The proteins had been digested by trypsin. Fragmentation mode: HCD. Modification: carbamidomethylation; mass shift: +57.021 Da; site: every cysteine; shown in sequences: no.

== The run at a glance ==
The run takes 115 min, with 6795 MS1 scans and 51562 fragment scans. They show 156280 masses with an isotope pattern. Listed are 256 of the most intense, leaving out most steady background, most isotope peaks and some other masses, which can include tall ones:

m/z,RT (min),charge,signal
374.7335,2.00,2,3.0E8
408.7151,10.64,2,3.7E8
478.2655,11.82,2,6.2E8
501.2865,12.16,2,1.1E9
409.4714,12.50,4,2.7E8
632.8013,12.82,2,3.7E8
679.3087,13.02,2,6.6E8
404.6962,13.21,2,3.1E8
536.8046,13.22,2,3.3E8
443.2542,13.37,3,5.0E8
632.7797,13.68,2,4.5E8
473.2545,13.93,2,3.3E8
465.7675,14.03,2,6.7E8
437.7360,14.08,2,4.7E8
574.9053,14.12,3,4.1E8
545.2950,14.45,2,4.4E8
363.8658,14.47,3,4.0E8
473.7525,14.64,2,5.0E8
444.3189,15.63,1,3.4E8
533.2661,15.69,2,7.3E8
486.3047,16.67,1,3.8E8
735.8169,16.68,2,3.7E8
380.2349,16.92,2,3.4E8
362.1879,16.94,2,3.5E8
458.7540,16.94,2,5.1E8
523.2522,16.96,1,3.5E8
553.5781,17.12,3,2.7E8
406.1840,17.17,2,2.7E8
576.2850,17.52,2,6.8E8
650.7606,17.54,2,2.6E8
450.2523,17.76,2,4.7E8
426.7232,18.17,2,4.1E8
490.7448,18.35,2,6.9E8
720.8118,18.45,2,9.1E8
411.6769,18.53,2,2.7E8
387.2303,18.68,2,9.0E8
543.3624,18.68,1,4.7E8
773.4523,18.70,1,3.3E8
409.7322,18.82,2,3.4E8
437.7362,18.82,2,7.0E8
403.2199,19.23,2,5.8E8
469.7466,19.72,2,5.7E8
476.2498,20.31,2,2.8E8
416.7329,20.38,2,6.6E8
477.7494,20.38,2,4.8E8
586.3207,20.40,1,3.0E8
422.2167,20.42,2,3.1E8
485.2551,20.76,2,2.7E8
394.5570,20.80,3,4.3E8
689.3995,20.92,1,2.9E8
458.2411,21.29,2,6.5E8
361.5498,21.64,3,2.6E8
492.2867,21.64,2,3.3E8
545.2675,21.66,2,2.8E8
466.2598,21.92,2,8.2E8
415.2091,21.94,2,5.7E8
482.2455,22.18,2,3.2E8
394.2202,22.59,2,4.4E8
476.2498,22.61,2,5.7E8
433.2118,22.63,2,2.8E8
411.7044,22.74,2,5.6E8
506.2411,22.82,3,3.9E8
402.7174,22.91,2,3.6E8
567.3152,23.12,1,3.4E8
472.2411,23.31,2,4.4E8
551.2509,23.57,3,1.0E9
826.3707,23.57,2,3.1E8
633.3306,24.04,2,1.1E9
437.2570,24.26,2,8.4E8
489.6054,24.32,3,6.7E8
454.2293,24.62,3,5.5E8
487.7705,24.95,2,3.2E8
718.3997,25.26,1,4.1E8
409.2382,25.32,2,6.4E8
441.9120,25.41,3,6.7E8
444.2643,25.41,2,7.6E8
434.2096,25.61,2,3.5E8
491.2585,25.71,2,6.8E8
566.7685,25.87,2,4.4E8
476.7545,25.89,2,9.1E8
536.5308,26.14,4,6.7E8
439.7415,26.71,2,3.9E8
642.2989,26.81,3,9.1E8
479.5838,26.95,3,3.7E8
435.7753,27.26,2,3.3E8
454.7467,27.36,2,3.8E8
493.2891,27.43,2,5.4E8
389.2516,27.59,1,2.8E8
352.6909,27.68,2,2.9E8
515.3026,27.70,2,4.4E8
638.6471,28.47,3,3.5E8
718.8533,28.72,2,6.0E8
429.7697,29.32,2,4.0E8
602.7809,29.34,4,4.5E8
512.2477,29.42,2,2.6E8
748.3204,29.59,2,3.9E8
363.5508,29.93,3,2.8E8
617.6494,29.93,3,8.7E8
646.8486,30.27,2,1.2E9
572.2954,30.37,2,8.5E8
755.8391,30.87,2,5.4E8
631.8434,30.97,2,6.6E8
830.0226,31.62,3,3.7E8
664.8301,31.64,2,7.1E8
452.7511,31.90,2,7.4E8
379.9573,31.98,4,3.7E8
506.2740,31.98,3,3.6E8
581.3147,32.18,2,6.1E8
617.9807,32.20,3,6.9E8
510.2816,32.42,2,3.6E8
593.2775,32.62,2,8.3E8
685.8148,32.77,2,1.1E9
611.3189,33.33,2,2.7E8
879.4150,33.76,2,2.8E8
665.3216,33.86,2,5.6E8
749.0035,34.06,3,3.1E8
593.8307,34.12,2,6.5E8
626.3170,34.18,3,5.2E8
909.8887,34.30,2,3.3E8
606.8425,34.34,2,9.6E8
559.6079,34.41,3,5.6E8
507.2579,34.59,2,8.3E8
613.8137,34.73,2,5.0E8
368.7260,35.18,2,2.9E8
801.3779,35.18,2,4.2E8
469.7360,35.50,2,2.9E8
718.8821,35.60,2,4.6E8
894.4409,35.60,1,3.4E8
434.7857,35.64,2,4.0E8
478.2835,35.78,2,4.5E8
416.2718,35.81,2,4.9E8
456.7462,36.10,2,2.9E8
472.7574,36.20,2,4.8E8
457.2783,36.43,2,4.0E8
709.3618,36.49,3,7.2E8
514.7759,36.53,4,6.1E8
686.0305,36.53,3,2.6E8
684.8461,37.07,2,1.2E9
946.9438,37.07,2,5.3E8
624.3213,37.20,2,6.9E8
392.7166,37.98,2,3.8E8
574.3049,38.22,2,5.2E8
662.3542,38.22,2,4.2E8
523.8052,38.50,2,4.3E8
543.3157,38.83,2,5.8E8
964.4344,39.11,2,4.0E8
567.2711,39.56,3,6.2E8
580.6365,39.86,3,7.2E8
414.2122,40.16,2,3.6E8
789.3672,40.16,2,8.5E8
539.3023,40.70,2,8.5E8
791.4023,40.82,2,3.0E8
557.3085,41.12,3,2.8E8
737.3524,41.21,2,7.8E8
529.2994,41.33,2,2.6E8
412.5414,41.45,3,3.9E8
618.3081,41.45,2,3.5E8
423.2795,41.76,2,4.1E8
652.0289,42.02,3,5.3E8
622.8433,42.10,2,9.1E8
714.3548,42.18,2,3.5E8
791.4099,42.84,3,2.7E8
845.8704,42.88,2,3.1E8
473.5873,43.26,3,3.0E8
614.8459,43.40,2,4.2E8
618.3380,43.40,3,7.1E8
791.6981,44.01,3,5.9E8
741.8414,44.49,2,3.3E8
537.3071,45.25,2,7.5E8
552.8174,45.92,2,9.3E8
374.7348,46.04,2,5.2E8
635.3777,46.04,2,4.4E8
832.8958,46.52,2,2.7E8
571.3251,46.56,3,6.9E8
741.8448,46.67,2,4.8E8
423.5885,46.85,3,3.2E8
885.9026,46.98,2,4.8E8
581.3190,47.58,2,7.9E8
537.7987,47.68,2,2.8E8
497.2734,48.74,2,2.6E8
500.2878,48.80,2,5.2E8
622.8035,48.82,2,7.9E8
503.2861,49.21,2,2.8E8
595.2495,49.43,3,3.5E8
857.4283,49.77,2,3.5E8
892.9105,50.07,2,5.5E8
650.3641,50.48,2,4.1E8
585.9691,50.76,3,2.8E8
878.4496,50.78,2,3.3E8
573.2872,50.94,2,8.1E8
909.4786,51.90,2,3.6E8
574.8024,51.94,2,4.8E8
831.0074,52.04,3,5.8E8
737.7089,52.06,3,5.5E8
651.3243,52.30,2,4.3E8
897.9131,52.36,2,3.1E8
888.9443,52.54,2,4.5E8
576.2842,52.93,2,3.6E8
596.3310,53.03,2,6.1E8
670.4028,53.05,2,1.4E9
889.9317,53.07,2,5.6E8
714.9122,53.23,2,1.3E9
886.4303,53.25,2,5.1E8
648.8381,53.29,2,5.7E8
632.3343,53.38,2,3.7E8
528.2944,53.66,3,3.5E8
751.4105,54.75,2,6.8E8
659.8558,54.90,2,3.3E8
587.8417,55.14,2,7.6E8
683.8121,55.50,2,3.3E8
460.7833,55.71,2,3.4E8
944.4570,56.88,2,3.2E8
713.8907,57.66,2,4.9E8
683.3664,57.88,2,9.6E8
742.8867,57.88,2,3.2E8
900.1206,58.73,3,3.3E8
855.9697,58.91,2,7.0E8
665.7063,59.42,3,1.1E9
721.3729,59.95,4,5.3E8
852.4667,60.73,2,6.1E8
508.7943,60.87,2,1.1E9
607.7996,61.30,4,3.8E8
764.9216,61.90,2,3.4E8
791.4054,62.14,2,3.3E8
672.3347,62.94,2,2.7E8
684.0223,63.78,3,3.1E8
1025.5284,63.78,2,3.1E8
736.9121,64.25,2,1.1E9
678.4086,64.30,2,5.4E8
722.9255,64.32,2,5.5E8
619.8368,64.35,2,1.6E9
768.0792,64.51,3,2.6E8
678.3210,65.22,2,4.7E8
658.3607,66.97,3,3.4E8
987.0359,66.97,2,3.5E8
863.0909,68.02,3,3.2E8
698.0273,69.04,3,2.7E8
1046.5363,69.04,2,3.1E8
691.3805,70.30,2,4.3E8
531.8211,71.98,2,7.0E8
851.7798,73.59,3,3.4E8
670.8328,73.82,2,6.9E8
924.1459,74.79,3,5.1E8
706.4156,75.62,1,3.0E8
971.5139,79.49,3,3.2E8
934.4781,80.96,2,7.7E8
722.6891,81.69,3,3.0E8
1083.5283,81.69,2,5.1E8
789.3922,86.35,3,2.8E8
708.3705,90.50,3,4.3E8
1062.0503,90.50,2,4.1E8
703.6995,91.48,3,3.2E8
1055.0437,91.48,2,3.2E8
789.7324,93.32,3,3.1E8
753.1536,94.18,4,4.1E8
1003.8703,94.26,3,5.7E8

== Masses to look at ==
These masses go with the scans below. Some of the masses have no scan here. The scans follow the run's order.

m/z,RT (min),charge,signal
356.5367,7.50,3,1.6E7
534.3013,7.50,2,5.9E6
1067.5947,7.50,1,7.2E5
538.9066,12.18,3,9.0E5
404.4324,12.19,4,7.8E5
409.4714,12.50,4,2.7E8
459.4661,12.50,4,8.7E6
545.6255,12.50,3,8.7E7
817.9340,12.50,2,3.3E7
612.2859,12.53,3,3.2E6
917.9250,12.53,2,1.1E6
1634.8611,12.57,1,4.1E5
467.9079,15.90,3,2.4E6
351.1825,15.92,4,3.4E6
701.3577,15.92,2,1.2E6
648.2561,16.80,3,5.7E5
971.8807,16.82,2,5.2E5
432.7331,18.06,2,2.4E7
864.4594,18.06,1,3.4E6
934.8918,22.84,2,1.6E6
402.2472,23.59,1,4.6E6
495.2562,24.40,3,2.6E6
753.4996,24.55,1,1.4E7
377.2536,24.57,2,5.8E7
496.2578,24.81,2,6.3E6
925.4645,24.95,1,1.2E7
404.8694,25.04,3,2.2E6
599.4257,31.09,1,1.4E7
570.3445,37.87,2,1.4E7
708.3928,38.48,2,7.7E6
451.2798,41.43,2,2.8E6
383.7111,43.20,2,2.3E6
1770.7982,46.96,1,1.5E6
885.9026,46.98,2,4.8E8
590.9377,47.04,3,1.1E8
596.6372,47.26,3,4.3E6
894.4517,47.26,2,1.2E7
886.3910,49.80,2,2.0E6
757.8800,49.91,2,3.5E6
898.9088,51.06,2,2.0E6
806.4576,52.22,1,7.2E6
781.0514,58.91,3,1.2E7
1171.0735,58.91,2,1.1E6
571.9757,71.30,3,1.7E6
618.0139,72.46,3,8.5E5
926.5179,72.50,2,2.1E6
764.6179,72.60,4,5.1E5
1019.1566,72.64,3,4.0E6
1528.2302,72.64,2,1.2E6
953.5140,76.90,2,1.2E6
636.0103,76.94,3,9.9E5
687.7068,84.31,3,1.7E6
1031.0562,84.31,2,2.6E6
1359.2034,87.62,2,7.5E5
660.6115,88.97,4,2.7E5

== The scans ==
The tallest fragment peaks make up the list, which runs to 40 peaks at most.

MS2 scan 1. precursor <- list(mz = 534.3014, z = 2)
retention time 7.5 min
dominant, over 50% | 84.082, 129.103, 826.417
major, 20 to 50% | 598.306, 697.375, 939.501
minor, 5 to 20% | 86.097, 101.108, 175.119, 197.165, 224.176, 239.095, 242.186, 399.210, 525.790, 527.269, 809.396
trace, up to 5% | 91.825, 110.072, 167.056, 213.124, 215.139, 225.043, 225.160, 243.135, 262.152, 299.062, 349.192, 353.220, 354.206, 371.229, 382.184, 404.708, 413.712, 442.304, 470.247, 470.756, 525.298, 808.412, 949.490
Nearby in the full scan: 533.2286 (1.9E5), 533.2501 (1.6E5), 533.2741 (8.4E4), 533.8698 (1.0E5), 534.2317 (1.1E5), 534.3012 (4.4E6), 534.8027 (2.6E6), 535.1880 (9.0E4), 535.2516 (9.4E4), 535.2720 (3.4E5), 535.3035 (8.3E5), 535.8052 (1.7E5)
Matched peaks:
84.08  imm(K-NH3)
826.42  y(7)
939.50  y(8)
598.31  y(5)
697.38  y(6)
101.11  a(1)
527.27  y(4)
242.19  b(2)
175.12  y(1)
399.21  y(3)
525.79  precursor-NH3^2+
86.10  imm(L/I)
809.40  y(7)-NH3
224.18  b(2)-H2O
225.16  b(2)-NH3
371.23  b(3)
262.15  y(2)
353.22  b(3)-H2O
110.07  imm(H)
525.30  precursor-H2O^2+
243.14  internal LE
404.71  y(7)-H2O^2+
382.18  y(3)-NH3
808.41  y(7)-H2O
354.21  b(3)-NH3
413.71  y(7)^2+
215.14  internal LE-CO
349.19  y(6)^2+
Peptide matches:
#1 KLEVAQHSR, 0.99

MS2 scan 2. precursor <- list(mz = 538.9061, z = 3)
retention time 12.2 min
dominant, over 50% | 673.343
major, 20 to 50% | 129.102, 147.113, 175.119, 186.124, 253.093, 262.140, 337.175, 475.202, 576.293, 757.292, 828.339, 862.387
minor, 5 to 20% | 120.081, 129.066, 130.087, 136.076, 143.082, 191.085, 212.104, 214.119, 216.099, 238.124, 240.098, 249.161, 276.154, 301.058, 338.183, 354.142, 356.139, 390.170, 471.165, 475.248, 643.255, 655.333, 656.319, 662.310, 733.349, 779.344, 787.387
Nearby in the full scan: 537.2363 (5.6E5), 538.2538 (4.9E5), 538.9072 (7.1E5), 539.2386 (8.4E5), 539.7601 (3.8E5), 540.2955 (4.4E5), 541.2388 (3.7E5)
Matched peaks:
673.34  y(5)
175.12  y(1)
337.18  y(5)^2+
576.29  y(4)
253.09  internal HD
828.34  b(8)
757.29  b(7)
136.08  imm(Y)
475.25  y(3)
356.14  b(3)
643.26  b(6)
238.12  y(3)^2+
212.10  internal NP
656.32  y(5)-NH3
787.39  y(6)
338.18  y(2)
655.33  y(5)-H2O
471.17  b(4)
354.14  internal HDT
191.09  a(2)
Peptide matches:
#1 SMHDTANANPTHYR, 0.90

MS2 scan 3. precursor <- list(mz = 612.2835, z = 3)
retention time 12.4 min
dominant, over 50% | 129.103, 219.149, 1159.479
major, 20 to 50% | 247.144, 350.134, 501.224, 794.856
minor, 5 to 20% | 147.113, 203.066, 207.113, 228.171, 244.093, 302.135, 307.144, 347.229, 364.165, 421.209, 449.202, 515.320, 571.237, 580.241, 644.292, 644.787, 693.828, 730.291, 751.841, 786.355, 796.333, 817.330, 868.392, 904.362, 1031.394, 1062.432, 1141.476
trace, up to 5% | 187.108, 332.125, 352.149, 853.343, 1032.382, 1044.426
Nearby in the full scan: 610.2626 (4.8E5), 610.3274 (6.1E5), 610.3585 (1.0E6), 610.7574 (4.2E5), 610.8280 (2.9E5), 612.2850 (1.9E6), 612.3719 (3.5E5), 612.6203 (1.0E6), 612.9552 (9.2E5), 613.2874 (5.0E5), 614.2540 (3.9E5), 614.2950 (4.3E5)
Matched peaks:
1159.48  y(12)
129.10  y(1)-H2O
219.15  a(2)
501.22  y(4)
794.86  y(16)^2+
350.13  internal FSD
247.14  b(2)
580.24  y(12)^2+
1141.48  y(12)-H2O
644.29  y(13)^2+
868.39  y(17)^2+
730.29  y(7)
904.36  y(9)
571.24  y(12)-H2O^2+
693.83  y(14)^2+
228.17  internal VK
421.21  a(4)
1062.43  y(11)
307.14  y(2)
817.33  y(8)
147.11  y(1)
302.14  internal SDV
364.17  y(3)
203.07  internal SD
449.20  b(4)
332.13  internal FSD-H2O
1044.43  y(11)-H2O
Peptide matches:
#1 VFSDVKPGTSSGGDHGCK, 0.99

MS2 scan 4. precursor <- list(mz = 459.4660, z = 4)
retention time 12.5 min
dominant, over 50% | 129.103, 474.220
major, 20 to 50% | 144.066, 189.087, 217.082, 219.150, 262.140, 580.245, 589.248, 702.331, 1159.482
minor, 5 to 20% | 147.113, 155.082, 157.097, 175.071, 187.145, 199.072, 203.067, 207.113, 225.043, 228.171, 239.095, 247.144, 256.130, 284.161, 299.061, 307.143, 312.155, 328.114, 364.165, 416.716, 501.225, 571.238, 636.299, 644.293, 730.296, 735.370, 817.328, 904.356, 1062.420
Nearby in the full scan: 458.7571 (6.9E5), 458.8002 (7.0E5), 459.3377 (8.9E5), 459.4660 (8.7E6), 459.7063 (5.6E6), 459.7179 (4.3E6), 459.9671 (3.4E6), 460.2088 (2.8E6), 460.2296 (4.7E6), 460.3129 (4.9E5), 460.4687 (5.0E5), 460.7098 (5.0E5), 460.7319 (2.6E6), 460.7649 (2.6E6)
Same neutral mass as scan 3, at another charge and at about the same time. The peaks in common include scan 3's y(4), y(7), y(8), y(9), y(11), y(12), y(12)^2+ and y(13)^2+.
Matched peaks:
129.10  y(1)-H2O
219.15  a(2)
580.25  y(12)^2+
1159.48  y(12)
730.30  y(7)
501.23  y(4)
817.33  y(8)
571.24  y(12)-H2O^2+
904.36  y(9)
364.17  y(3)
147.11  y(1)
644.29  y(13)^2+
247.14  b(2)
256.13  internal PGT
1062.42  y(11)
307.14  y(2)
Peptide matches:
#1 VFSDVKPGTSSGGDHGCK, 0.99

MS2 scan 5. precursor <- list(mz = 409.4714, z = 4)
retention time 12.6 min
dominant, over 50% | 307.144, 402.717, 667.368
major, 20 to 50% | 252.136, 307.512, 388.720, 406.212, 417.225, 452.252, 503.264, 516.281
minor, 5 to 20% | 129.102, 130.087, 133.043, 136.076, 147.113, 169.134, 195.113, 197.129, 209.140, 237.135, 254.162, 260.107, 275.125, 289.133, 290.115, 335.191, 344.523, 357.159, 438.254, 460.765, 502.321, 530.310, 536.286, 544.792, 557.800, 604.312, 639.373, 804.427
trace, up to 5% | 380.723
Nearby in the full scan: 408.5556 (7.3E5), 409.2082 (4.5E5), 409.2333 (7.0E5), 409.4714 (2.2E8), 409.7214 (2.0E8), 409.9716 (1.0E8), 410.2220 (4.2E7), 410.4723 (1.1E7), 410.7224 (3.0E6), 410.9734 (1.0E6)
Matched peaks:
667.37  b(5)
307.14  y(2)
402.72  b(6)^2+
503.26  y(4)
452.25  b(7)^2+
417.23  b(3)
406.21  y(3)
252.14  y(4)^2+
516.28  b(8)^2+
639.37  a(5)
129.10  y(1)-H2O
357.16  internal PVC
289.13  y(2)-H2O
254.16  b(2)
530.31  b(4)
804.43  b(6)
169.13  internal PV-CO
147.11  y(1)
290.12  y(2)-NH3
133.04  imm(C(cam))
237.14  b(2)-NH3
260.11  internal VC
136.08  imm(Y)
197.13  internal PV
344.52  b(8)^3+
275.13  internal HH
130.09  y(1)-NH3
557.80  b(9)-H2O^2+
604.31  y(5)
Peptide matches:
#1 RPYIHHVQTPVCK, 0.99

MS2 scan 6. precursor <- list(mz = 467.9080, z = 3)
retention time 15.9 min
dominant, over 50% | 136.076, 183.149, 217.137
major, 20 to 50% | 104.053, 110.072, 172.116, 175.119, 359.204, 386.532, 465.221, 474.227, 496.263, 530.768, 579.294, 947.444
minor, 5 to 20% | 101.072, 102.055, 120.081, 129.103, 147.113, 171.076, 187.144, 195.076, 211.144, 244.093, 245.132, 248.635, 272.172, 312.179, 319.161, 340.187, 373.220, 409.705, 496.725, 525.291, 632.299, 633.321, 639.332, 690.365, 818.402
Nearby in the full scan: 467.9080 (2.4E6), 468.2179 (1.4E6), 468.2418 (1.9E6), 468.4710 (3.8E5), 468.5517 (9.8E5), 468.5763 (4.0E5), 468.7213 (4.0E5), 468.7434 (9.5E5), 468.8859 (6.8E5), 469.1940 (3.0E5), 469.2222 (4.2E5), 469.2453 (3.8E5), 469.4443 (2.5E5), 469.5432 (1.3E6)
Matched peaks:
217.14  a(2)
183.15  internal IP-CO
474.23  y(9)^2+
110.07  imm(H)
947.44  y(9)
465.22  y(9)-H2O^2+
175.12  y(1)
579.29  y(11)^2+
104.05  imm(M)
386.53  y(11)^3+
496.26  y(4)
359.20  y(3)
530.77  y(10)^2+
818.40  y(8)
211.14  internal IP
102.06  imm(E)
409.71  y(8)^2+
272.17  y(2)
245.13  b(2)
248.64  y(4)^2+
633.32  y(5)
340.19  internal PIE
Peptide matches:
#1 MIPIEGAGHHSPR, 0.99

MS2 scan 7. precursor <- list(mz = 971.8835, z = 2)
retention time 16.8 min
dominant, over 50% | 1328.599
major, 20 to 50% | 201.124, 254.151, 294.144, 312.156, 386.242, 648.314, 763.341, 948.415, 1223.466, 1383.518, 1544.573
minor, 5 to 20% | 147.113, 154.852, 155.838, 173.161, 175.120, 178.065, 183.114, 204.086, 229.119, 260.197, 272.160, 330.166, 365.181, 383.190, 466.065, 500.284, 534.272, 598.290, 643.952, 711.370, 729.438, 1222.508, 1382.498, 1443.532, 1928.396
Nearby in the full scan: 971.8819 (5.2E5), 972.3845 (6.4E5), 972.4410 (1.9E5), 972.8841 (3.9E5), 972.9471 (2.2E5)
Matched peaks:
648.31  y(5)
201.12  a(2)
312.16  b(3)-H2O
763.34  y(6)
948.42  y(8)
254.15  internal VTA-H2O
383.19  b(4)-H2O
1222.51  y(10)
229.12  b(2)
147.11  y(1)
534.27  y(4)
330.17  b(3)
272.16  internal VTA
260.20  y(2)
Peptide matches:
#1 EVTACCCNNADNCNLK, 0.99

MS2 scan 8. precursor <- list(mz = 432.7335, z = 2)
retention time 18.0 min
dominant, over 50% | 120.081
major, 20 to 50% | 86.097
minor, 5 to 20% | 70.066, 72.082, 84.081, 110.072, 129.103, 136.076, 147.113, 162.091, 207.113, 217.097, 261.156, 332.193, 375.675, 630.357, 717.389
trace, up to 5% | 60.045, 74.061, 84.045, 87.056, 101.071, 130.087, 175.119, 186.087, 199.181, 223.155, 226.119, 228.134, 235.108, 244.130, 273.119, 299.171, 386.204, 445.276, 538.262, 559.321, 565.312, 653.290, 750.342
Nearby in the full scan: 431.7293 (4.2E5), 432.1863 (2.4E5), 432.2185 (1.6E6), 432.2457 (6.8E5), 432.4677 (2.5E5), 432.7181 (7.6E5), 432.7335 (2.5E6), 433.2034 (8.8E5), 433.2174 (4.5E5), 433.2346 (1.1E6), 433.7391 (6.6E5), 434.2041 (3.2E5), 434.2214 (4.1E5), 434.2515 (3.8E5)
Matched peaks:
120.08  imm(F)
86.10  imm(L/I)
207.11  a(2)
129.10  y(1)-H2O
717.39  y(7)
261.16  y(2)
630.36  y(6)
332.19  y(3)
84.08  imm(K-NH3)
147.11  y(1)
217.10  b(2)-H2O
235.11  b(2)
299.17  internal ANL
87.06  imm(N)
186.09  internal AN
130.09  y(1)-NH3
273.12  internal SAN
559.32  y(5)
445.28  y(4)
228.13  internal NL
386.20  internal SANL
60.05  imm(S)
244.13  y(2)-NH3
Peptide matches:
#1 FSANLANK, 0.99

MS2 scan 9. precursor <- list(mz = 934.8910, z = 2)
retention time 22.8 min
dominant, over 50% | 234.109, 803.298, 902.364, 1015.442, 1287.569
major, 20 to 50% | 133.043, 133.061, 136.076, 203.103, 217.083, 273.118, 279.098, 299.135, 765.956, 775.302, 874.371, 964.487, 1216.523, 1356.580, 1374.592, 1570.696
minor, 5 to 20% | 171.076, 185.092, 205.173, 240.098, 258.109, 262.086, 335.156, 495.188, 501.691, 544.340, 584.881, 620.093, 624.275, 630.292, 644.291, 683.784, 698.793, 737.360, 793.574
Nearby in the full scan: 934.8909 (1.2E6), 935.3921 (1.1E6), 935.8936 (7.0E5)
Matched peaks:
902.36  b(8)
234.11  y(2)
1287.57  b(12)
1015.44  b(9)
803.30  b(7)
1374.59  b(13)
133.06  y(1)
1216.52  b(11)
203.10  internal TT
874.37  a(8)
273.12  internal ASN
1356.58  b(13)-H2O
217.08  y(2)-NH3
136.08  imm(Y)
775.30  a(7)
279.10  b(2)
133.04  imm(C(cam))
185.09  internal TT-H2O
335.16  y(3)
262.09  internal CT
495.19  y(4)
Peptide matches:
#1 YDASNDHVISNASCTTN, 0.99

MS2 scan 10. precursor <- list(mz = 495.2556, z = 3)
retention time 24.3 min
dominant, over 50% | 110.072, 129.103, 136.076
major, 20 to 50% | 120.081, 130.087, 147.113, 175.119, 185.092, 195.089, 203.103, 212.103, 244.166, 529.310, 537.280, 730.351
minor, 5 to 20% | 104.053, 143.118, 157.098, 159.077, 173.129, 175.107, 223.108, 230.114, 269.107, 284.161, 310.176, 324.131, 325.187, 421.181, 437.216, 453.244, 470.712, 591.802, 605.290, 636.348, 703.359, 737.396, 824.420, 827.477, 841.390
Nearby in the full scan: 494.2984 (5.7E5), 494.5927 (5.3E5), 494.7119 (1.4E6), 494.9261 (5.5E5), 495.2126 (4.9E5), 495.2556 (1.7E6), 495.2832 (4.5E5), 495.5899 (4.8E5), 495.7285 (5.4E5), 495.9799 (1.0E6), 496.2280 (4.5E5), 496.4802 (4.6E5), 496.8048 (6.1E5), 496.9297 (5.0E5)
Matched peaks:
136.08  imm(Y)
110.07  imm(H)
129.10  y(1)-H2O
130.09  y(1)-NH3
730.35  y(6)
212.10  internal PN
185.09  b(2)-H2O
147.11  y(1)
203.10  b(2)
195.09  internal GH
421.18  internal PGHE
325.19  internal PNL
175.11  a(2)
324.13  internal GHE
591.80  y(10)^2+
284.16  b(3)-H2O
841.39  y(7)-NH3
453.24  internal PNLQ
310.18  y(2)
Peptide matches:
#1 TTVPNLQPGHEYK, 0.90

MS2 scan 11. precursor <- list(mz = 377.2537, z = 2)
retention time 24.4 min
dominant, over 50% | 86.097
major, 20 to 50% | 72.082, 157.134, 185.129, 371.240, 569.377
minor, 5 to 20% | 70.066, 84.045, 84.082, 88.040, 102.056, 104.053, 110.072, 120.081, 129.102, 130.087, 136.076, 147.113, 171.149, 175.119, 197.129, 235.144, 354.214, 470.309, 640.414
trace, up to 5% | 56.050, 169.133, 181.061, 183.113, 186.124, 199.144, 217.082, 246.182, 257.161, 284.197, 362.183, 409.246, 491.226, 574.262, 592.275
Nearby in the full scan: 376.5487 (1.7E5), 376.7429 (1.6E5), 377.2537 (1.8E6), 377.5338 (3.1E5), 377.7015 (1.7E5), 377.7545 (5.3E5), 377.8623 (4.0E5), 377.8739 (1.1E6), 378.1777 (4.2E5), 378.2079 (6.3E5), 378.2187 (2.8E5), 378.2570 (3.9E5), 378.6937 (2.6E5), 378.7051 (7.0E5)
Matched peaks:
86.10  imm(L/I)
72.08  imm(V)
569.38  y(5)
157.13  a(2)
371.24  y(3)
185.13  b(2)
175.12  y(1)
470.31  y(4)
640.41  y(6)
354.21  y(3)-NH3
171.15  internal VV-CO
197.13  internal VP
70.07  imm(P)
284.20  b(3)
169.13  internal VP-CO
199.14  internal VV
257.16  y(2)-NH3
Peptide matches:
#1 LAVVPVR, 0.85
#2 anything else, 0.15

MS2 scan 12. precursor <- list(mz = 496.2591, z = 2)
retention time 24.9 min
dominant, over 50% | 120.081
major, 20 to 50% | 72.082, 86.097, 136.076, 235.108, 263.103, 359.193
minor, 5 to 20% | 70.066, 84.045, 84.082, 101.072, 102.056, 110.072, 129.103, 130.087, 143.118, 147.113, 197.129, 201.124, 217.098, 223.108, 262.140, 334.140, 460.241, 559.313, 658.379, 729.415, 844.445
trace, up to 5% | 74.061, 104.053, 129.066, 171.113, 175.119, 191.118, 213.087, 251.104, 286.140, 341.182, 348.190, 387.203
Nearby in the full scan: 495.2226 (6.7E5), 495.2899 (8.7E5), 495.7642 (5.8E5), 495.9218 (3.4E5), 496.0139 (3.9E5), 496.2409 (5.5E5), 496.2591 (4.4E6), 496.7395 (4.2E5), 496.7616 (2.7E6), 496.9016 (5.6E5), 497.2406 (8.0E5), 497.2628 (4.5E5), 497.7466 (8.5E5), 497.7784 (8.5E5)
Matched peaks:
120.08  imm(F)
359.19  y(3)
263.10  b(2)
72.08  imm(V)
235.11  a(2)
70.07  imm(P)
84.08  imm(K-NH3)
129.10  y(1)-H2O
147.11  y(1)
334.14  b(3)
729.42  y(7)
460.24  y(4)
559.31  y(5)
143.12  internal AV-CO
844.45  y(8)
130.09  y(1)-NH3
201.12  internal VT
262.14  y(2)
658.38  y(6)
171.11  internal AV
213.09  internal PD
286.14  internal DAV
74.06  imm(T)
341.18  y(3)-H2O
Peptide matches:
#1 FDAVVTPDK, 0.99

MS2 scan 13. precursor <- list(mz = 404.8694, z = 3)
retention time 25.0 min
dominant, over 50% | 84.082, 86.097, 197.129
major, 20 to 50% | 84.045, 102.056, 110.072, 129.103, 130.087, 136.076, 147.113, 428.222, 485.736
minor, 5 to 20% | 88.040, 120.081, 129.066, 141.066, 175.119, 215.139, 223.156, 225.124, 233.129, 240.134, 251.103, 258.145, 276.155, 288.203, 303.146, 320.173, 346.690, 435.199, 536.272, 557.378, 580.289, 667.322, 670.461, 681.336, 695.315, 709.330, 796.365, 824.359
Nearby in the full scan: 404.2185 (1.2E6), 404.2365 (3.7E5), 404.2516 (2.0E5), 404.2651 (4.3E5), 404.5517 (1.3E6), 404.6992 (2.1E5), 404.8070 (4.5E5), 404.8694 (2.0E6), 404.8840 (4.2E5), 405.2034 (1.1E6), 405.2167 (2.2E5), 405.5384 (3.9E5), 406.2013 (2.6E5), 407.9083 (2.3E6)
Matched peaks:
86.10  imm(L/I)
84.08  imm(K-NH3)
129.10  y(1)-H2O
84.05  imm(E-H2O)
147.11  y(1)
130.09  y(1)-NH3
136.08  imm(Y)
428.22  y(6)^2+
485.74  y(7)^2+
102.06  a(1)
215.14  a(2)
258.15  y(2)-H2O
435.20  internal DYR
225.12  b(2)-H2O
88.04  imm(D)
536.27  y(4)
346.69  y(5)^2+
320.17  internal YR
276.16  y(2)
580.29  internal YRPY
Peptide matches:
#1 ELDYRPYEK, 0.99

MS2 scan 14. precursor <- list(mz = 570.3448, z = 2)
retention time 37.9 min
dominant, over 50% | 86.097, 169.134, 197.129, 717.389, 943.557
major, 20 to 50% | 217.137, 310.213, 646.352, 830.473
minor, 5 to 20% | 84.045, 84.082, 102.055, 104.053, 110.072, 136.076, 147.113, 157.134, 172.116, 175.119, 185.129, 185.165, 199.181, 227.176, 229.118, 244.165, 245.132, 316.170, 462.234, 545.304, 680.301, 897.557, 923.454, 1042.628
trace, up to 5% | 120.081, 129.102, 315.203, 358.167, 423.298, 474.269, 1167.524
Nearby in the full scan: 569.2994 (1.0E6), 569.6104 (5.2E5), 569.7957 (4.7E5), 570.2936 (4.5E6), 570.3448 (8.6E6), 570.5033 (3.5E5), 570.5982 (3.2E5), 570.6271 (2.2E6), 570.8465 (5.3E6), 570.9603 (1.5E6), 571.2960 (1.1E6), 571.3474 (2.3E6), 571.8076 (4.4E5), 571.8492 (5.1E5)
Matched peaks:
169.13  a(2)
197.13  b(2)
86.10  imm(L/I)
717.39  y(7)
943.56  y(9)
310.21  b(3)
830.47  y(8)
646.35  y(6)
175.12  y(1)
199.18  internal LI-CO
157.13  internal IA-CO
185.13  internal IA
1042.63  y(10)
545.30  y(5)
84.05  imm(E-H2O)
227.18  internal LI
102.06  imm(E)
474.27  y(4)
423.30  b(4)
Peptide matches:
#1 PVLIATAVAER, 0.99

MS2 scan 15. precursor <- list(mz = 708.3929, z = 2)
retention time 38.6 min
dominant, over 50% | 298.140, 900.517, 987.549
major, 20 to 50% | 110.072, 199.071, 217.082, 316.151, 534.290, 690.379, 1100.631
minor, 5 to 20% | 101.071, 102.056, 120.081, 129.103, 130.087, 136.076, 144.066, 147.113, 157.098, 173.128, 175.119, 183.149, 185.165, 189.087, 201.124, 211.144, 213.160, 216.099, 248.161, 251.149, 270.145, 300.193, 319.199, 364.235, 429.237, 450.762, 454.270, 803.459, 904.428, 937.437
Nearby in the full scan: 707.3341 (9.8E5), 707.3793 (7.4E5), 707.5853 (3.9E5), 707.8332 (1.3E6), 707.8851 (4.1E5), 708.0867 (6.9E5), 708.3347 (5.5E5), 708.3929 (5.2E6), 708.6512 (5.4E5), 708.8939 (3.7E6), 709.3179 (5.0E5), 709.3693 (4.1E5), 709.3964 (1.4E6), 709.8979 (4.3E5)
Matched peaks:
298.14  b(3)-H2O
900.52  y(9)
987.55  y(10)
316.15  b(3)
690.38  y(7)
199.07  b(2)-H2O
217.08  b(2)
534.29  y(5)
1100.63  y(11)
201.12  internal TV
189.09  a(2)
129.10  y(1)-H2O
147.11  y(1)
450.76  y(9)^2+
183.15  internal PI-CO
429.24  b(4)
185.17  internal VI-CO
173.13  internal TV-CO
803.46  y(8)
130.09  y(1)-NH3
248.16  y(2)
454.27  internal PIGVS
319.20  y(3)
157.10  internal GV
216.10  internal SQ
213.16  internal VI
300.19  internal VIS
211.14  internal PI
101.07  imm(Q)
Peptide matches:
#1 DTVISPIGVSQATK, 0.99

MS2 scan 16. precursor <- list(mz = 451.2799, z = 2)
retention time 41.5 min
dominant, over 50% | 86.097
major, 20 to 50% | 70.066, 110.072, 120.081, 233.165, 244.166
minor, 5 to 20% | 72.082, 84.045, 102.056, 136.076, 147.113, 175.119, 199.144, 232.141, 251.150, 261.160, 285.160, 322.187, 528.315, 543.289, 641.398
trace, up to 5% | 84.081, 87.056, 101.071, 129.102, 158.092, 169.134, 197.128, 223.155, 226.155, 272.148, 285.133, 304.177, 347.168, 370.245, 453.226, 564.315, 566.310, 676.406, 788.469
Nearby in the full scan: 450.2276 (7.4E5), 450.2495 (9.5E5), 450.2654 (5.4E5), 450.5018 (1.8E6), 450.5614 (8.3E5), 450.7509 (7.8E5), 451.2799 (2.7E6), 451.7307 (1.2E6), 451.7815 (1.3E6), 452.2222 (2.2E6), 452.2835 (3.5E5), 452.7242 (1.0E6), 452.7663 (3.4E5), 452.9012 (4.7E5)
Matched peaks:
86.10  imm(L/I)
120.08  imm(F)
70.07  imm(P)
233.17  a(2)
244.17  y(2)
641.40  y(6)
261.16  b(2)
528.32  y(5)
147.11  y(1)
129.10  y(1)-H2O
84.08  imm(K-NH3)
87.06  imm(N)
226.16  y(2)-H2O
788.47  y(7)
Peptide matches:
#1 LFIGNIPK, 0.99

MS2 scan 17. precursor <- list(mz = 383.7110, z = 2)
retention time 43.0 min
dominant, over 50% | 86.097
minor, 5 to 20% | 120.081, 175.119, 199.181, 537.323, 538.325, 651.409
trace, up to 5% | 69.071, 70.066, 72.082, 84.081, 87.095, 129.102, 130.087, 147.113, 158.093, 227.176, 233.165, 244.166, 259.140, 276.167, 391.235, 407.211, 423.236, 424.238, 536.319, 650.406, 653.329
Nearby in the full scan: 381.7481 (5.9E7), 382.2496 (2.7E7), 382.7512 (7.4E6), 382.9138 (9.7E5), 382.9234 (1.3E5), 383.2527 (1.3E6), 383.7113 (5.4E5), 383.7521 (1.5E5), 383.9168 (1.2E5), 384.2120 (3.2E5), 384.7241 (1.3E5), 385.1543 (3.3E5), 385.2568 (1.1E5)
Matched peaks: -
Peptide matches: not identified

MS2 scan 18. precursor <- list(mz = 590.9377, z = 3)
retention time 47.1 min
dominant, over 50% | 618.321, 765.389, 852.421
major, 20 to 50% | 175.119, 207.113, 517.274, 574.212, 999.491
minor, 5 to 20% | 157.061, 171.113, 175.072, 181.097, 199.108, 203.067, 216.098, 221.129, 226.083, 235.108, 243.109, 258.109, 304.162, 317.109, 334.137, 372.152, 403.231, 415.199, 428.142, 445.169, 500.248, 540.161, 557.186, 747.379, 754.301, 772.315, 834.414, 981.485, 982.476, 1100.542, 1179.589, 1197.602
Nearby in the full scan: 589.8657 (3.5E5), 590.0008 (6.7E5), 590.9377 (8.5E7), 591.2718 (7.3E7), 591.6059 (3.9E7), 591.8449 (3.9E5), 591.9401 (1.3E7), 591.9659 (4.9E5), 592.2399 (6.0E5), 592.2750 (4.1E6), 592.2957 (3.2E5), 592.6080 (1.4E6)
Matched peaks:
618.32  y(5)
852.42  y(7)
765.39  y(6)
517.27  y(4)
574.21  b(5)
175.12  y(1)
207.11  internal FS-CO
999.49  y(8)
203.07  b(2)
403.23  y(3)
557.19  b(5)-NH3
304.16  y(2)
243.11  internal NQ
445.17  b(4)
834.41  y(7)-H2O
181.10  internal PT-H2O
171.11  internal PT-CO
317.11  b(3)
372.15  internal NQE
500.25  y(8)^2+
235.11  internal FS
175.07  a(2)
216.10  internal TN
199.11  internal PT
772.32  b(7)
754.30  b(7)-H2O
981.49  y(8)-H2O
1100.54  y(9)
747.38  y(6)-H2O
258.11  internal QE
1197.60  y(10)
428.14  b(4)-NH3
1179.59  y(10)-H2O
Peptide matches:
#1 SDNQEPTFSFTNVER, 0.99

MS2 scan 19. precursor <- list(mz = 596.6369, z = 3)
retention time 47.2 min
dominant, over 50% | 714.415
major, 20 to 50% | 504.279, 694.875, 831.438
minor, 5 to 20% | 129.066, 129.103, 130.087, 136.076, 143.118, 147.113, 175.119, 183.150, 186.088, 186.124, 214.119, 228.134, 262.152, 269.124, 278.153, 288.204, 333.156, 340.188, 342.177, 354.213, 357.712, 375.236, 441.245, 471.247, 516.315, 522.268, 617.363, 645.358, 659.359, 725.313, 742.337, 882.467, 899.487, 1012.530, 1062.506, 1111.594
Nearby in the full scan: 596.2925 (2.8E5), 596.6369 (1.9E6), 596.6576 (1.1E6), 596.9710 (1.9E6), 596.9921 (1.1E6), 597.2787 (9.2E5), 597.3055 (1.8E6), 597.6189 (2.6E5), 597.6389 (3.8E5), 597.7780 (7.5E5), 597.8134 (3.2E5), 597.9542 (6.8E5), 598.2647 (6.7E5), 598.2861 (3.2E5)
Matched peaks:
714.42  y(6)
504.28  y(4)
357.71  y(6)^2+
617.36  y(5)
175.12  y(1)
228.13  b(2)
186.12  internal NV-CO
342.18  b(3)
375.24  y(3)
214.12  internal NV
340.19  internal PIE
882.47  y(8)-NH3
742.34  b(7)
725.31  b(7)-NH3
441.25  b(4)
186.09  internal GQ
262.15  y(2)
333.16  internal FGQ
Peptide matches:
#1 VQNVGDEFGQPIEISR, 0.99

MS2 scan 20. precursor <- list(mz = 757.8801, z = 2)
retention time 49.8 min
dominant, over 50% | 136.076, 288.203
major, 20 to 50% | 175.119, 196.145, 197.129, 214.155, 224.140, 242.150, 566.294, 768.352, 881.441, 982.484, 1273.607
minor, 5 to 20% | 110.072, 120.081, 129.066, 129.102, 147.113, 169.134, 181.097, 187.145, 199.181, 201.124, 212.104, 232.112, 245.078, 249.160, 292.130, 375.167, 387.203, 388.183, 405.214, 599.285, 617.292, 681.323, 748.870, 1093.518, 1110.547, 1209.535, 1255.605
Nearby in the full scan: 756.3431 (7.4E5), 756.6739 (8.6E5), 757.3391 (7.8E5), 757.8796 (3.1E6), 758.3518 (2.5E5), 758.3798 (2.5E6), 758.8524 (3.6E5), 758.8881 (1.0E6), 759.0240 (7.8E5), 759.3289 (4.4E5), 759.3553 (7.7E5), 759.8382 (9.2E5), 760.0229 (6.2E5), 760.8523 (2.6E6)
Matched peaks:
288.20  y(2)
136.08  imm(Y)
214.16  a(2)
768.35  y(6)
982.48  y(8)
1273.61  y(10)
175.12  y(1)
881.44  y(7)
242.15  b(2)
566.29  y(4)
224.14  b(2)-H2O
1110.55  y(9)
405.21  b(3)
292.13  internal YQ
748.87  precursor-H2O^2+
1093.52  y(9)-NH3
681.32  y(5)
388.18  b(3)-NH3
387.20  b(3)-H2O
201.12  internal LS
1255.61  y(10)-H2O
1209.54  b(10)-H2O
617.29  b(5)-NH3
Peptide matches:
#1 QLYQTLSDYDIR, 0.99

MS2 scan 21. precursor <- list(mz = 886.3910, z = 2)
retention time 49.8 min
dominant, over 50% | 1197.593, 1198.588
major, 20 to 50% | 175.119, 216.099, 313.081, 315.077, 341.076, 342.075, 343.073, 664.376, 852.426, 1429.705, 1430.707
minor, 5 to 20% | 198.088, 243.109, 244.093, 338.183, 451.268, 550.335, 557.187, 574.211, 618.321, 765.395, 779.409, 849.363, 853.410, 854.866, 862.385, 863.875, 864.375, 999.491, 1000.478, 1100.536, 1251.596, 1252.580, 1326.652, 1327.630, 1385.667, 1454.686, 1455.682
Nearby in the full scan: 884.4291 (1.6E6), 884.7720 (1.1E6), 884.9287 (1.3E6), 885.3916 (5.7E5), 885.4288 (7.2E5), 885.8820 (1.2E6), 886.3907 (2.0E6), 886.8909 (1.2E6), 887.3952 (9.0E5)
Matched peaks:
1198.59  y(10) M+1
1197.59  y(10)
175.12  y(1)
852.43  y(7)
1326.65  y(11)
999.49  y(8)
618.32  y(5)
765.40  y(6)
557.19  b(5)-H2O
1100.54  y(9)
1454.69  y(12)
Peptide matches:
#1 SDN(deam)QEPTFSFTNVER, 0.40
#2 SDNQEPTFSFTNVER as its M+1 isotope, 0.25
#3 SDNQ(deam)EPTFSFTNVER, 0.25

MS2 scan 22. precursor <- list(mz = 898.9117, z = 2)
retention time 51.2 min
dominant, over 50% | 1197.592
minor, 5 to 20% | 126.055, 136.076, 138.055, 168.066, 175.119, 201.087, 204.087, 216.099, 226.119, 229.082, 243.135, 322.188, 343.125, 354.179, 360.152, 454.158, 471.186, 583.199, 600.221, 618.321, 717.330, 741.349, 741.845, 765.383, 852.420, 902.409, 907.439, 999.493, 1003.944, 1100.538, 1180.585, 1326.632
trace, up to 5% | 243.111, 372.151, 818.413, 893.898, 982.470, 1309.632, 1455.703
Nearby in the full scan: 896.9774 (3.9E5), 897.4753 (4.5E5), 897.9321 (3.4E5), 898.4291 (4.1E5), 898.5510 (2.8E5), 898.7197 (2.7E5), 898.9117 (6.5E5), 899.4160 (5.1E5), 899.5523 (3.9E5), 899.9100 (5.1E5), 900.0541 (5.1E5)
Relative to scan 18, the neutral mass is about 26.02 Da heavier. The peaks in common include scan 18's y(1), y(5), y(6), y(7), y(8), y(9) and y(10). Shifted by that mass: that scan's b(2) to 229.08, b(3) to 343.13, b(4) to 471.19, b(5) to 600.22.
Matched peaks:
1197.59  y(10)
471.19  b(4)
229.08  b(2)
343.13  b(3)
175.12  y(1)
852.42  y(7)
216.10  internal TN
600.22  b(5)
583.20  b(5)-NH3
201.09  a(2)
1326.63  y(11)
765.38  y(6)
999.49  y(8)
1100.54  y(9)
454.16  b(4)-NH3
618.32  y(5)
372.15  internal NQE
243.11  internal NQ
982.47  y(8)-NH3
Peptide matches:
#1 (+26)-SDNQEPTFSFTNVER, 0.80
#2 anything else, 0.20

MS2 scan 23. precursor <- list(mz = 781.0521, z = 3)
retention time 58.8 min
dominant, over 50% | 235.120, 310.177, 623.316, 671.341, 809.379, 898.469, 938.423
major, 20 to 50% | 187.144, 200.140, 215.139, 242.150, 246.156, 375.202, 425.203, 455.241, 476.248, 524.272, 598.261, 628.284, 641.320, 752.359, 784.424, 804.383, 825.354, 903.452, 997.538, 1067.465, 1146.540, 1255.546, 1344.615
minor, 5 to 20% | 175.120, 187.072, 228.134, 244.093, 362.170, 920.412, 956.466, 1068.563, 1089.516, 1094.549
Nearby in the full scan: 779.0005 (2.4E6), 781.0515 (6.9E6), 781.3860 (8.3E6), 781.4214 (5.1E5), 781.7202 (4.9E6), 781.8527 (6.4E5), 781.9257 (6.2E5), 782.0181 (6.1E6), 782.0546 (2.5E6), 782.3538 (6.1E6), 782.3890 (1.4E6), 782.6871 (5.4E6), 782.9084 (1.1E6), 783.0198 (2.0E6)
Matched peaks:
898.47  y(7)
310.18  y(2)
671.34  y(5)
235.12  internal PH
425.20  y(3)
187.14  a(2)
524.27  y(4)
997.54  y(8)
784.42  y(6)
215.14  b(2)
598.26  internal PHFSE
200.14  internal NL-CO
1344.62  b(13)
628.28  b(12)-H2O^2+
228.13  internal NL
1089.52  b(20)-NH3^2+
362.17  internal FVD
Peptide matches:
#1 LTTDPHFSESGTAVNLFVDYK, 0.90
Further peaks fit a co-eluting peptide: AFVHWYVGEGMEEGEFTEAR (3+, m/z 782.02): y(1) 175.12, y(2) 246.16, y(3) 375.20, b(4) 455.24, y(4) 476.25, y(5) 623.32, b(5) 641.32, y(6) 752.36, b(6) 804.38, y(7) 809.38, b(7) 903.45, y(8) 938.42, y(9) 1067.47, b(10) 1146.54

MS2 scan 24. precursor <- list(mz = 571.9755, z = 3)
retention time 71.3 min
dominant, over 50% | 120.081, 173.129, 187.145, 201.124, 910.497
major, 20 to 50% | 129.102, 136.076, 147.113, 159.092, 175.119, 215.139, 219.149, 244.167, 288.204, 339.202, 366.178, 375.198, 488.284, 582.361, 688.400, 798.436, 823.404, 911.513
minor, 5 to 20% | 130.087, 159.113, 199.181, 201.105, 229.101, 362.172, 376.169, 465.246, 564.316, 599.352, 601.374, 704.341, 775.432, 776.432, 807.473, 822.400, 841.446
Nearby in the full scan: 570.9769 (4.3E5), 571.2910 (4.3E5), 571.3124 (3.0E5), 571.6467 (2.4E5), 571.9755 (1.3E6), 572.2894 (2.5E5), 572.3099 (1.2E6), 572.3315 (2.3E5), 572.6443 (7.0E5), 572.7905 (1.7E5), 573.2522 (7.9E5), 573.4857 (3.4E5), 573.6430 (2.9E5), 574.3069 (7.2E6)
Matched peaks: -
Peptide matches: no peptide assigned

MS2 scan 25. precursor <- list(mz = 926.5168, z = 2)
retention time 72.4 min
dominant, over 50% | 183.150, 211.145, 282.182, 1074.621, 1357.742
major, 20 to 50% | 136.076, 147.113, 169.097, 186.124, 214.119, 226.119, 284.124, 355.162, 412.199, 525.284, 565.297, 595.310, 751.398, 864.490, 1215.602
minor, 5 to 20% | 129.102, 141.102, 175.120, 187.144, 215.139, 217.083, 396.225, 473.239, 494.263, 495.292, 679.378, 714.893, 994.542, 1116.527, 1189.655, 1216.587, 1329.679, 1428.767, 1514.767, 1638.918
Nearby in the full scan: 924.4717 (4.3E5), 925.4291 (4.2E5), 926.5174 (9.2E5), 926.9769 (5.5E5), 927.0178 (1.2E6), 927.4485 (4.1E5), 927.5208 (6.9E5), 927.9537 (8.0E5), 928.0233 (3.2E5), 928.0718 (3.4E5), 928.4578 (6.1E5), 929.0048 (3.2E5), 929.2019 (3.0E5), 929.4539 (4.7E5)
Matched peaks:
1357.74  y(13)
282.18  internal PLA
1074.62  y(10)
186.12  a(2)
284.12  internal PAD
751.40  y(7)
214.12  b(2)
565.30  internal PLAPAD
147.11  y(1)
864.49  y(8)
595.31  y(5)
355.16  internal APAD
714.89  y(14)^2+
1189.66  y(11)
679.38  y(13)^2+
495.29  b(5)
1428.77  y(14)
494.26  y(4)
129.10  y(1)-H2O
1638.92  y(16)
Peptide matches:
#1 NVPLAPADPILGVTEAFK, 0.99

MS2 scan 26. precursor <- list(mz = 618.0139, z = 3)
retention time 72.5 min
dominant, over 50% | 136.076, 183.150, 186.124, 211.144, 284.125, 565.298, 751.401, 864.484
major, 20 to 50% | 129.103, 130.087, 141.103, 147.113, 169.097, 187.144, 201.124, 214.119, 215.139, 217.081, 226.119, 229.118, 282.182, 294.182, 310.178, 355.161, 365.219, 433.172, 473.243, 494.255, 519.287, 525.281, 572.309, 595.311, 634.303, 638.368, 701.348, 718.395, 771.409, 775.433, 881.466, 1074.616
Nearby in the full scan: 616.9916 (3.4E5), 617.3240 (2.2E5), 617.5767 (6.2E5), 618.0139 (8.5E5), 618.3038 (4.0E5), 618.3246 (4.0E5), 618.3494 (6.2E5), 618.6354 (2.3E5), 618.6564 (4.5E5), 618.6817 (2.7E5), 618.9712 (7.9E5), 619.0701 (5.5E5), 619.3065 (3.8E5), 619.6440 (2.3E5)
Same neutral mass as scan 25, at another charge and at about the same time. The peaks in common include scan 25's b(2), y(1), y(4), y(5), y(7), y(8) and y(10).
Matched peaks:
751.40  y(7)
186.12  a(2)
565.30  internal PLAPAD
864.48  y(8)
284.13  internal PAD
282.18  internal PLA
129.10  y(1)-H2O
147.11  y(1)
595.31  y(5)
130.09  y(1)-NH3
1074.62  y(10)
365.22  y(3)
214.12  b(2)
355.16  internal APAD
294.18  y(2)
494.26  y(4)
Peptide matches:
#1 NVPLAPADPILGVTEAFK, 0.99

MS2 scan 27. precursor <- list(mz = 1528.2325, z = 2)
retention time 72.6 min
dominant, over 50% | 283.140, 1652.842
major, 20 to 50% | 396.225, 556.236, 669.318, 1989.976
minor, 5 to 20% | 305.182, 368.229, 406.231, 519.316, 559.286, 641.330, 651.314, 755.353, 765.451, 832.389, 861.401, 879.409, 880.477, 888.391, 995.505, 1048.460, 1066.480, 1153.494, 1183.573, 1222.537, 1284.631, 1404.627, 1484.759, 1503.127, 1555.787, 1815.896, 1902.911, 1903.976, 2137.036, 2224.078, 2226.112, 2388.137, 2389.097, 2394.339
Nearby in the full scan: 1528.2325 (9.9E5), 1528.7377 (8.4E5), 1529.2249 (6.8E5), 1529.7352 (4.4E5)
Matched peaks:
1652.84  y(16)
283.14  internal PGQ
669.32  b(7)
1989.98  y(19)
396.23  internal PGQI
556.24  b(6)
2224.08  y(21)
1284.63  y(12)
880.48  y(8)
1902.91  y(18)
1815.90  y(17)
832.39  b(8)
519.32  y(5)
1183.57  y(11)
1484.76  y(14)
1066.48  b(10)
765.45  y(7)
406.23  y(4)
641.33  a(7)
2137.04  y(20)
995.51  y(9)
1555.79  y(15)
559.29  internal PGQIY
305.18  y(3)
1222.54  b(12)-H2O
651.31  b(7)-H2O
1048.46  b(10)-H2O
Peptide matches:
#1 TGDPGQIYSFSSYPASITSTDDFVLTSAK, 0.99

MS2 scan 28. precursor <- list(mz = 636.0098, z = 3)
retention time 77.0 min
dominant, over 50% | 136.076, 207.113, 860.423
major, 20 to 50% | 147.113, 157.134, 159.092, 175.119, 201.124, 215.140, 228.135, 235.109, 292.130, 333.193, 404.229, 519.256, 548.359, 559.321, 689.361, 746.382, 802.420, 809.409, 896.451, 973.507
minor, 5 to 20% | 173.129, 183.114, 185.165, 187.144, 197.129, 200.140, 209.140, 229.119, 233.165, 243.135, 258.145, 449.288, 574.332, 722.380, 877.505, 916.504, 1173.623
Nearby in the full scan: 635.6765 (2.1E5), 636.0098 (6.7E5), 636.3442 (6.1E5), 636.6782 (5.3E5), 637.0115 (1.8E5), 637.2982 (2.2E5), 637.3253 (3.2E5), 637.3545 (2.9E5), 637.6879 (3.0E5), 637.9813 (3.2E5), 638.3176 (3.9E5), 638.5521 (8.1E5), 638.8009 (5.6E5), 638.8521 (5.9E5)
Matched peaks:
136.08  imm(Y)
207.11  a(2)
860.42  y(8)
746.38  y(7)
159.09  imm(W)
147.11  y(1)
292.13  b(3)
235.11  b(2)
519.26  y(4)
201.12  internal LS
228.14  internal NL
973.51  y(9)
802.42  b(8)-H2O
215.14  internal LT
689.36  y(6)
404.23  y(3)
333.19  y(2)
183.11  internal LS-H2O
173.13  internal LS-CO
200.14  internal NL-CO
187.14  internal LT-CO
197.13  internal LT-H2O
1173.62  y(11)
229.12  internal LD
Peptide matches:
#1 AYGLTNLSLLNGGLDAWK, 0.99

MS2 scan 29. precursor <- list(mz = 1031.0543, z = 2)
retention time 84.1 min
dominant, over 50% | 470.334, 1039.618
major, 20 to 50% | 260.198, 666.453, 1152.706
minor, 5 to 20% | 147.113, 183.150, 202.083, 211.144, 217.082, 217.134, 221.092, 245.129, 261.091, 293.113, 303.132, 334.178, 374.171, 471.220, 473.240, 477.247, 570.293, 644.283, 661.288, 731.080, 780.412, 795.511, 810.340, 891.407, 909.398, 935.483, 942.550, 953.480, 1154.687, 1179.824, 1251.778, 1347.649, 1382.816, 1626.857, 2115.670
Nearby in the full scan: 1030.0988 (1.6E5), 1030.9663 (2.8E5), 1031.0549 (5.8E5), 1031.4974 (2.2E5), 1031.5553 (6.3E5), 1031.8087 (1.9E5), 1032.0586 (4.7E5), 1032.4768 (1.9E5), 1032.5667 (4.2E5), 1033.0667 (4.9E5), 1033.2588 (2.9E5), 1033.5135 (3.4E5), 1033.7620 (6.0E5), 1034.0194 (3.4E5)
Matched peaks:
1039.62  y(9)
470.33  y(4)
666.45  y(6)
1152.71  y(10)
260.20  y(2)
374.17  internal PFE
1251.78  y(11)
570.29  internal PFEPV
909.40  b(8)
661.29  b(6)-H2O
183.15  internal LP-CO
211.14  internal LP
1382.82  y(12)
1626.86  y(14)
245.13  internal PF
795.51  y(7)
221.09  b(2)
891.41  b(8)-H2O
217.13  internal PF-CO
473.24  internal EMVL
147.11  y(1)
217.08  internal TD
810.34  b(7)
261.09  internal EM
942.55  y(8)
334.18  b(3)
Peptide matches:
#1 YGLTDEMVLPFEPVPIIK, 0.99

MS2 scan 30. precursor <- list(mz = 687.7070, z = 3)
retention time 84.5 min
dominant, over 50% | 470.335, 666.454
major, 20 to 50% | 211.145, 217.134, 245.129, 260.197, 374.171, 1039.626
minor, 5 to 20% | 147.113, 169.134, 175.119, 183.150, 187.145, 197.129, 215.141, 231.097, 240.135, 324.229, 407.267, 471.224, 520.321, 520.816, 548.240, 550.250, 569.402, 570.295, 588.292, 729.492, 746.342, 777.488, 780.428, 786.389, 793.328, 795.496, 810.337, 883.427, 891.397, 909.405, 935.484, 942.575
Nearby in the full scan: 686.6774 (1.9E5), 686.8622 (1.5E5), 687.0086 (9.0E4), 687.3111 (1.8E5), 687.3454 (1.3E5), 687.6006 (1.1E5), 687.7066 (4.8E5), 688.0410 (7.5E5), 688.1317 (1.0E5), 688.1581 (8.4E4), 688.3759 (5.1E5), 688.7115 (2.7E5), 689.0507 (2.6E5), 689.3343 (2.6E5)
The same neutral mass as scan 29, in a different charge state and at about the same time. Shared peaks include that scan's b(7), b(8), y(1), y(2), y(4), y(6), y(7) and y(9).
Matched peaks:
470.34  y(4)
666.45  y(6)
217.13  internal PF-CO
1039.63  y(9)
245.13  internal PF
374.17  internal PFE
211.15  internal LP
260.20  y(2)
942.58  y(8)
324.23  internal PII
183.15  internal LP-CO
520.32  y(9)^2+
147.11  y(1)
795.50  y(7)
909.41  b(8)
810.34  b(7)
777.49  y(7)-H2O
197.13  internal PV
891.40  b(8)-H2O
570.30  internal PFEPV
407.27  internal PVPI
169.13  internal PV-CO
187.15  y(3)^2+
550.25  b(5)
569.40  y(5)
471.22  internal PFEP
215.14  internal LT
Peptide matches:
#1 YGLTDEMVLPFEPVPIIK, 0.99

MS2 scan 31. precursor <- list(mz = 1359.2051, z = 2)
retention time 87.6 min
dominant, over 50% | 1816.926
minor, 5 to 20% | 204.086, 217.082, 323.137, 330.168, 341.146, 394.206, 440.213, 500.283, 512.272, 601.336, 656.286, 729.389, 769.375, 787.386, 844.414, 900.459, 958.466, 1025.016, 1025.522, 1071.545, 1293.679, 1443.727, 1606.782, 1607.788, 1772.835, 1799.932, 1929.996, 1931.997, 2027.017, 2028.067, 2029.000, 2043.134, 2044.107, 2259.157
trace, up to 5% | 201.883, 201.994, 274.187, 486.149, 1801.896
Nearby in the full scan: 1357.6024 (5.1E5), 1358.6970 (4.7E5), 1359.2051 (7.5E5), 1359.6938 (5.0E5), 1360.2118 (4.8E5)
Matched peaks:
1816.93  y(15)
729.39  y(6)
440.21  b(4)-H2O
1930.00  y(16)
1071.55  y(9)
769.38  b(7)-H2O
500.28  y(4)
341.15  b(3)-H2O
1443.73  y(12)
1607.79  y(13) M+1
1799.93  y(15)-NH3
787.39  b(7)
2259.16  y(19)
656.29  b(6)-H2O
958.47  y(8)
844.41  y(7)
1606.78  y(13)
2043.13  y(17)
330.17  internal SEL
900.46  b(8)
217.08  internal SE
601.34  y(5)
274.19  y(2)
Peptide matches:
#1 EQTVSELLPIYMQLLNDQTPEVR as its M+1 isotope, 0.99

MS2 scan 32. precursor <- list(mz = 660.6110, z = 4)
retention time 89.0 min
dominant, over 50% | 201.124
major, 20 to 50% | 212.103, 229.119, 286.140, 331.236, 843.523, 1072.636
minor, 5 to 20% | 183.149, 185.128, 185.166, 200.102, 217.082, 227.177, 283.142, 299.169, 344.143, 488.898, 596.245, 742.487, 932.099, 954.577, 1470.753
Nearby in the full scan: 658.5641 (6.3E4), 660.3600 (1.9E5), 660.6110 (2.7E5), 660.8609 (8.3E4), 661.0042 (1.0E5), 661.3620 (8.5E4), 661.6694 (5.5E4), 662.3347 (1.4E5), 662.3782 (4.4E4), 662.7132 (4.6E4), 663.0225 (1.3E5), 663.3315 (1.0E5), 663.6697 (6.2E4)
Matched peaks:
201.12  a(2)
286.14  internal IGD
229.12  b(2)
843.52  y(8)
1072.64  y(10)
212.10  internal NP
331.24  y(3)
742.49  y(7)
227.18  internal LI
954.58  y(9)-NH3
283.14  internal PNA
185.13  internal IA
Peptide matches:
#1 DLSQTNPNAQIGDLVTQTANLIAIK as its M+1 isotope, 0.55
#2 anything else, 0.45

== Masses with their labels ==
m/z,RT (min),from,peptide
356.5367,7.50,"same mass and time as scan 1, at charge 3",KLEVAQHSR
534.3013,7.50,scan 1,KLEVAQHSR
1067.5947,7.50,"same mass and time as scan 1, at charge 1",KLEVAQHSR
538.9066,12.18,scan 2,SMHDTANANPTHYR
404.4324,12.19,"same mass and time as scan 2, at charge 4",SMHDTANANPTHYR
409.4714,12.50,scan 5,RPYIHHVQTPVCK
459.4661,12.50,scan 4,VFSDVKPGTSSGGDHGCK
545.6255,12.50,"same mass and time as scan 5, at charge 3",RPYIHHVQTPVCK
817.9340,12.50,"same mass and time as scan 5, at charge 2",RPYIHHVQTPVCK
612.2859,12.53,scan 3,VFSDVKPGTSSGGDHGCK
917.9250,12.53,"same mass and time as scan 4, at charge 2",VFSDVKPGTSSGGDHGCK
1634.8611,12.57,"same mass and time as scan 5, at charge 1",RPYIHHVQTPVCK
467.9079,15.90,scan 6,MIPIEGAGHHSPR
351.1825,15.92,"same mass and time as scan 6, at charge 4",MIPIEGAGHHSPR
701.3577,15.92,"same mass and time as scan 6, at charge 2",MIPIEGAGHHSPR
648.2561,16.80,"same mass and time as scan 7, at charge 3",EVTACCCNNADNCNLK
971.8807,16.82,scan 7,EVTACCCNNADNCNLK
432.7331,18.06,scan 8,FSANLANK
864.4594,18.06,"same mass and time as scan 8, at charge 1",FSANLANK
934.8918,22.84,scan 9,YDASNDHVISNASCTTN
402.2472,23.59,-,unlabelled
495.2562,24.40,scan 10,TTVPNLQPGHEYK
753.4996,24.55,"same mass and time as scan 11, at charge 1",LAVVPVR
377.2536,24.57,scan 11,LAVVPVR
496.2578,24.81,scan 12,FDAVVTPDK
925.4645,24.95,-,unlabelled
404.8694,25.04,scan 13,ELDYRPYEK
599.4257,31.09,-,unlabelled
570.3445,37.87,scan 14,PVLIATAVAER
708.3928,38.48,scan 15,DTVISPIGVSQATK
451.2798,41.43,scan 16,LFIGNIPK
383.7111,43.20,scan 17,unlabelled
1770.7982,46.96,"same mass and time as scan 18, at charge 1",SDNQEPTFSFTNVER
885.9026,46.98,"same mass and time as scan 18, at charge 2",SDNQEPTFSFTNVER
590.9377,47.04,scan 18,SDNQEPTFSFTNVER
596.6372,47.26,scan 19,VQNVGDEFGQPIEISR
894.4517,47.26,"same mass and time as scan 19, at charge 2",VQNVGDEFGQPIEISR
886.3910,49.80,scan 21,SDN(deam)QEPTFSFTNVER (modification uncertain)
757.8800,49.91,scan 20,QLYQTLSDYDIR
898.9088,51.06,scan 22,(+26)-SDNQEPTFSFTNVER (uncertain)
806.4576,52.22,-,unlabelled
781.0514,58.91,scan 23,LTTDPHFSESGTAVNLFVDYK
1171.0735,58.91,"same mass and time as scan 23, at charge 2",LTTDPHFSESGTAVNLFVDYK
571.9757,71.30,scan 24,unlabelled
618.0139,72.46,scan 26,NVPLAPADPILGVTEAFK
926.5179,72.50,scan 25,NVPLAPADPILGVTEAFK
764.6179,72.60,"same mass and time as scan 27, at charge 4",TGDPGQIYSFSSYPASITSTDDFVLTSAK
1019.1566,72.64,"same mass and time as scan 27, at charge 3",TGDPGQIYSFSSYPASITSTDDFVLTSAK
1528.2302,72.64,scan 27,TGDPGQIYSFSSYPASITSTDDFVLTSAK
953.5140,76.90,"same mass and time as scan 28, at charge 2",AYGLTNLSLLNGGLDAWK
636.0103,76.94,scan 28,AYGLTNLSLLNGGLDAWK
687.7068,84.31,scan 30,YGLTDEMVLPFEPVPIIK
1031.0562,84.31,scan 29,YGLTDEMVLPFEPVPIIK
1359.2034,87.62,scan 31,EQTVSELLPIYMQLLNDQTPEVR as its M+1 isotope
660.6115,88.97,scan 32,DLSQTNPNAQIGDLVTQTANLIAIK as its M+1 isotope (uncertain)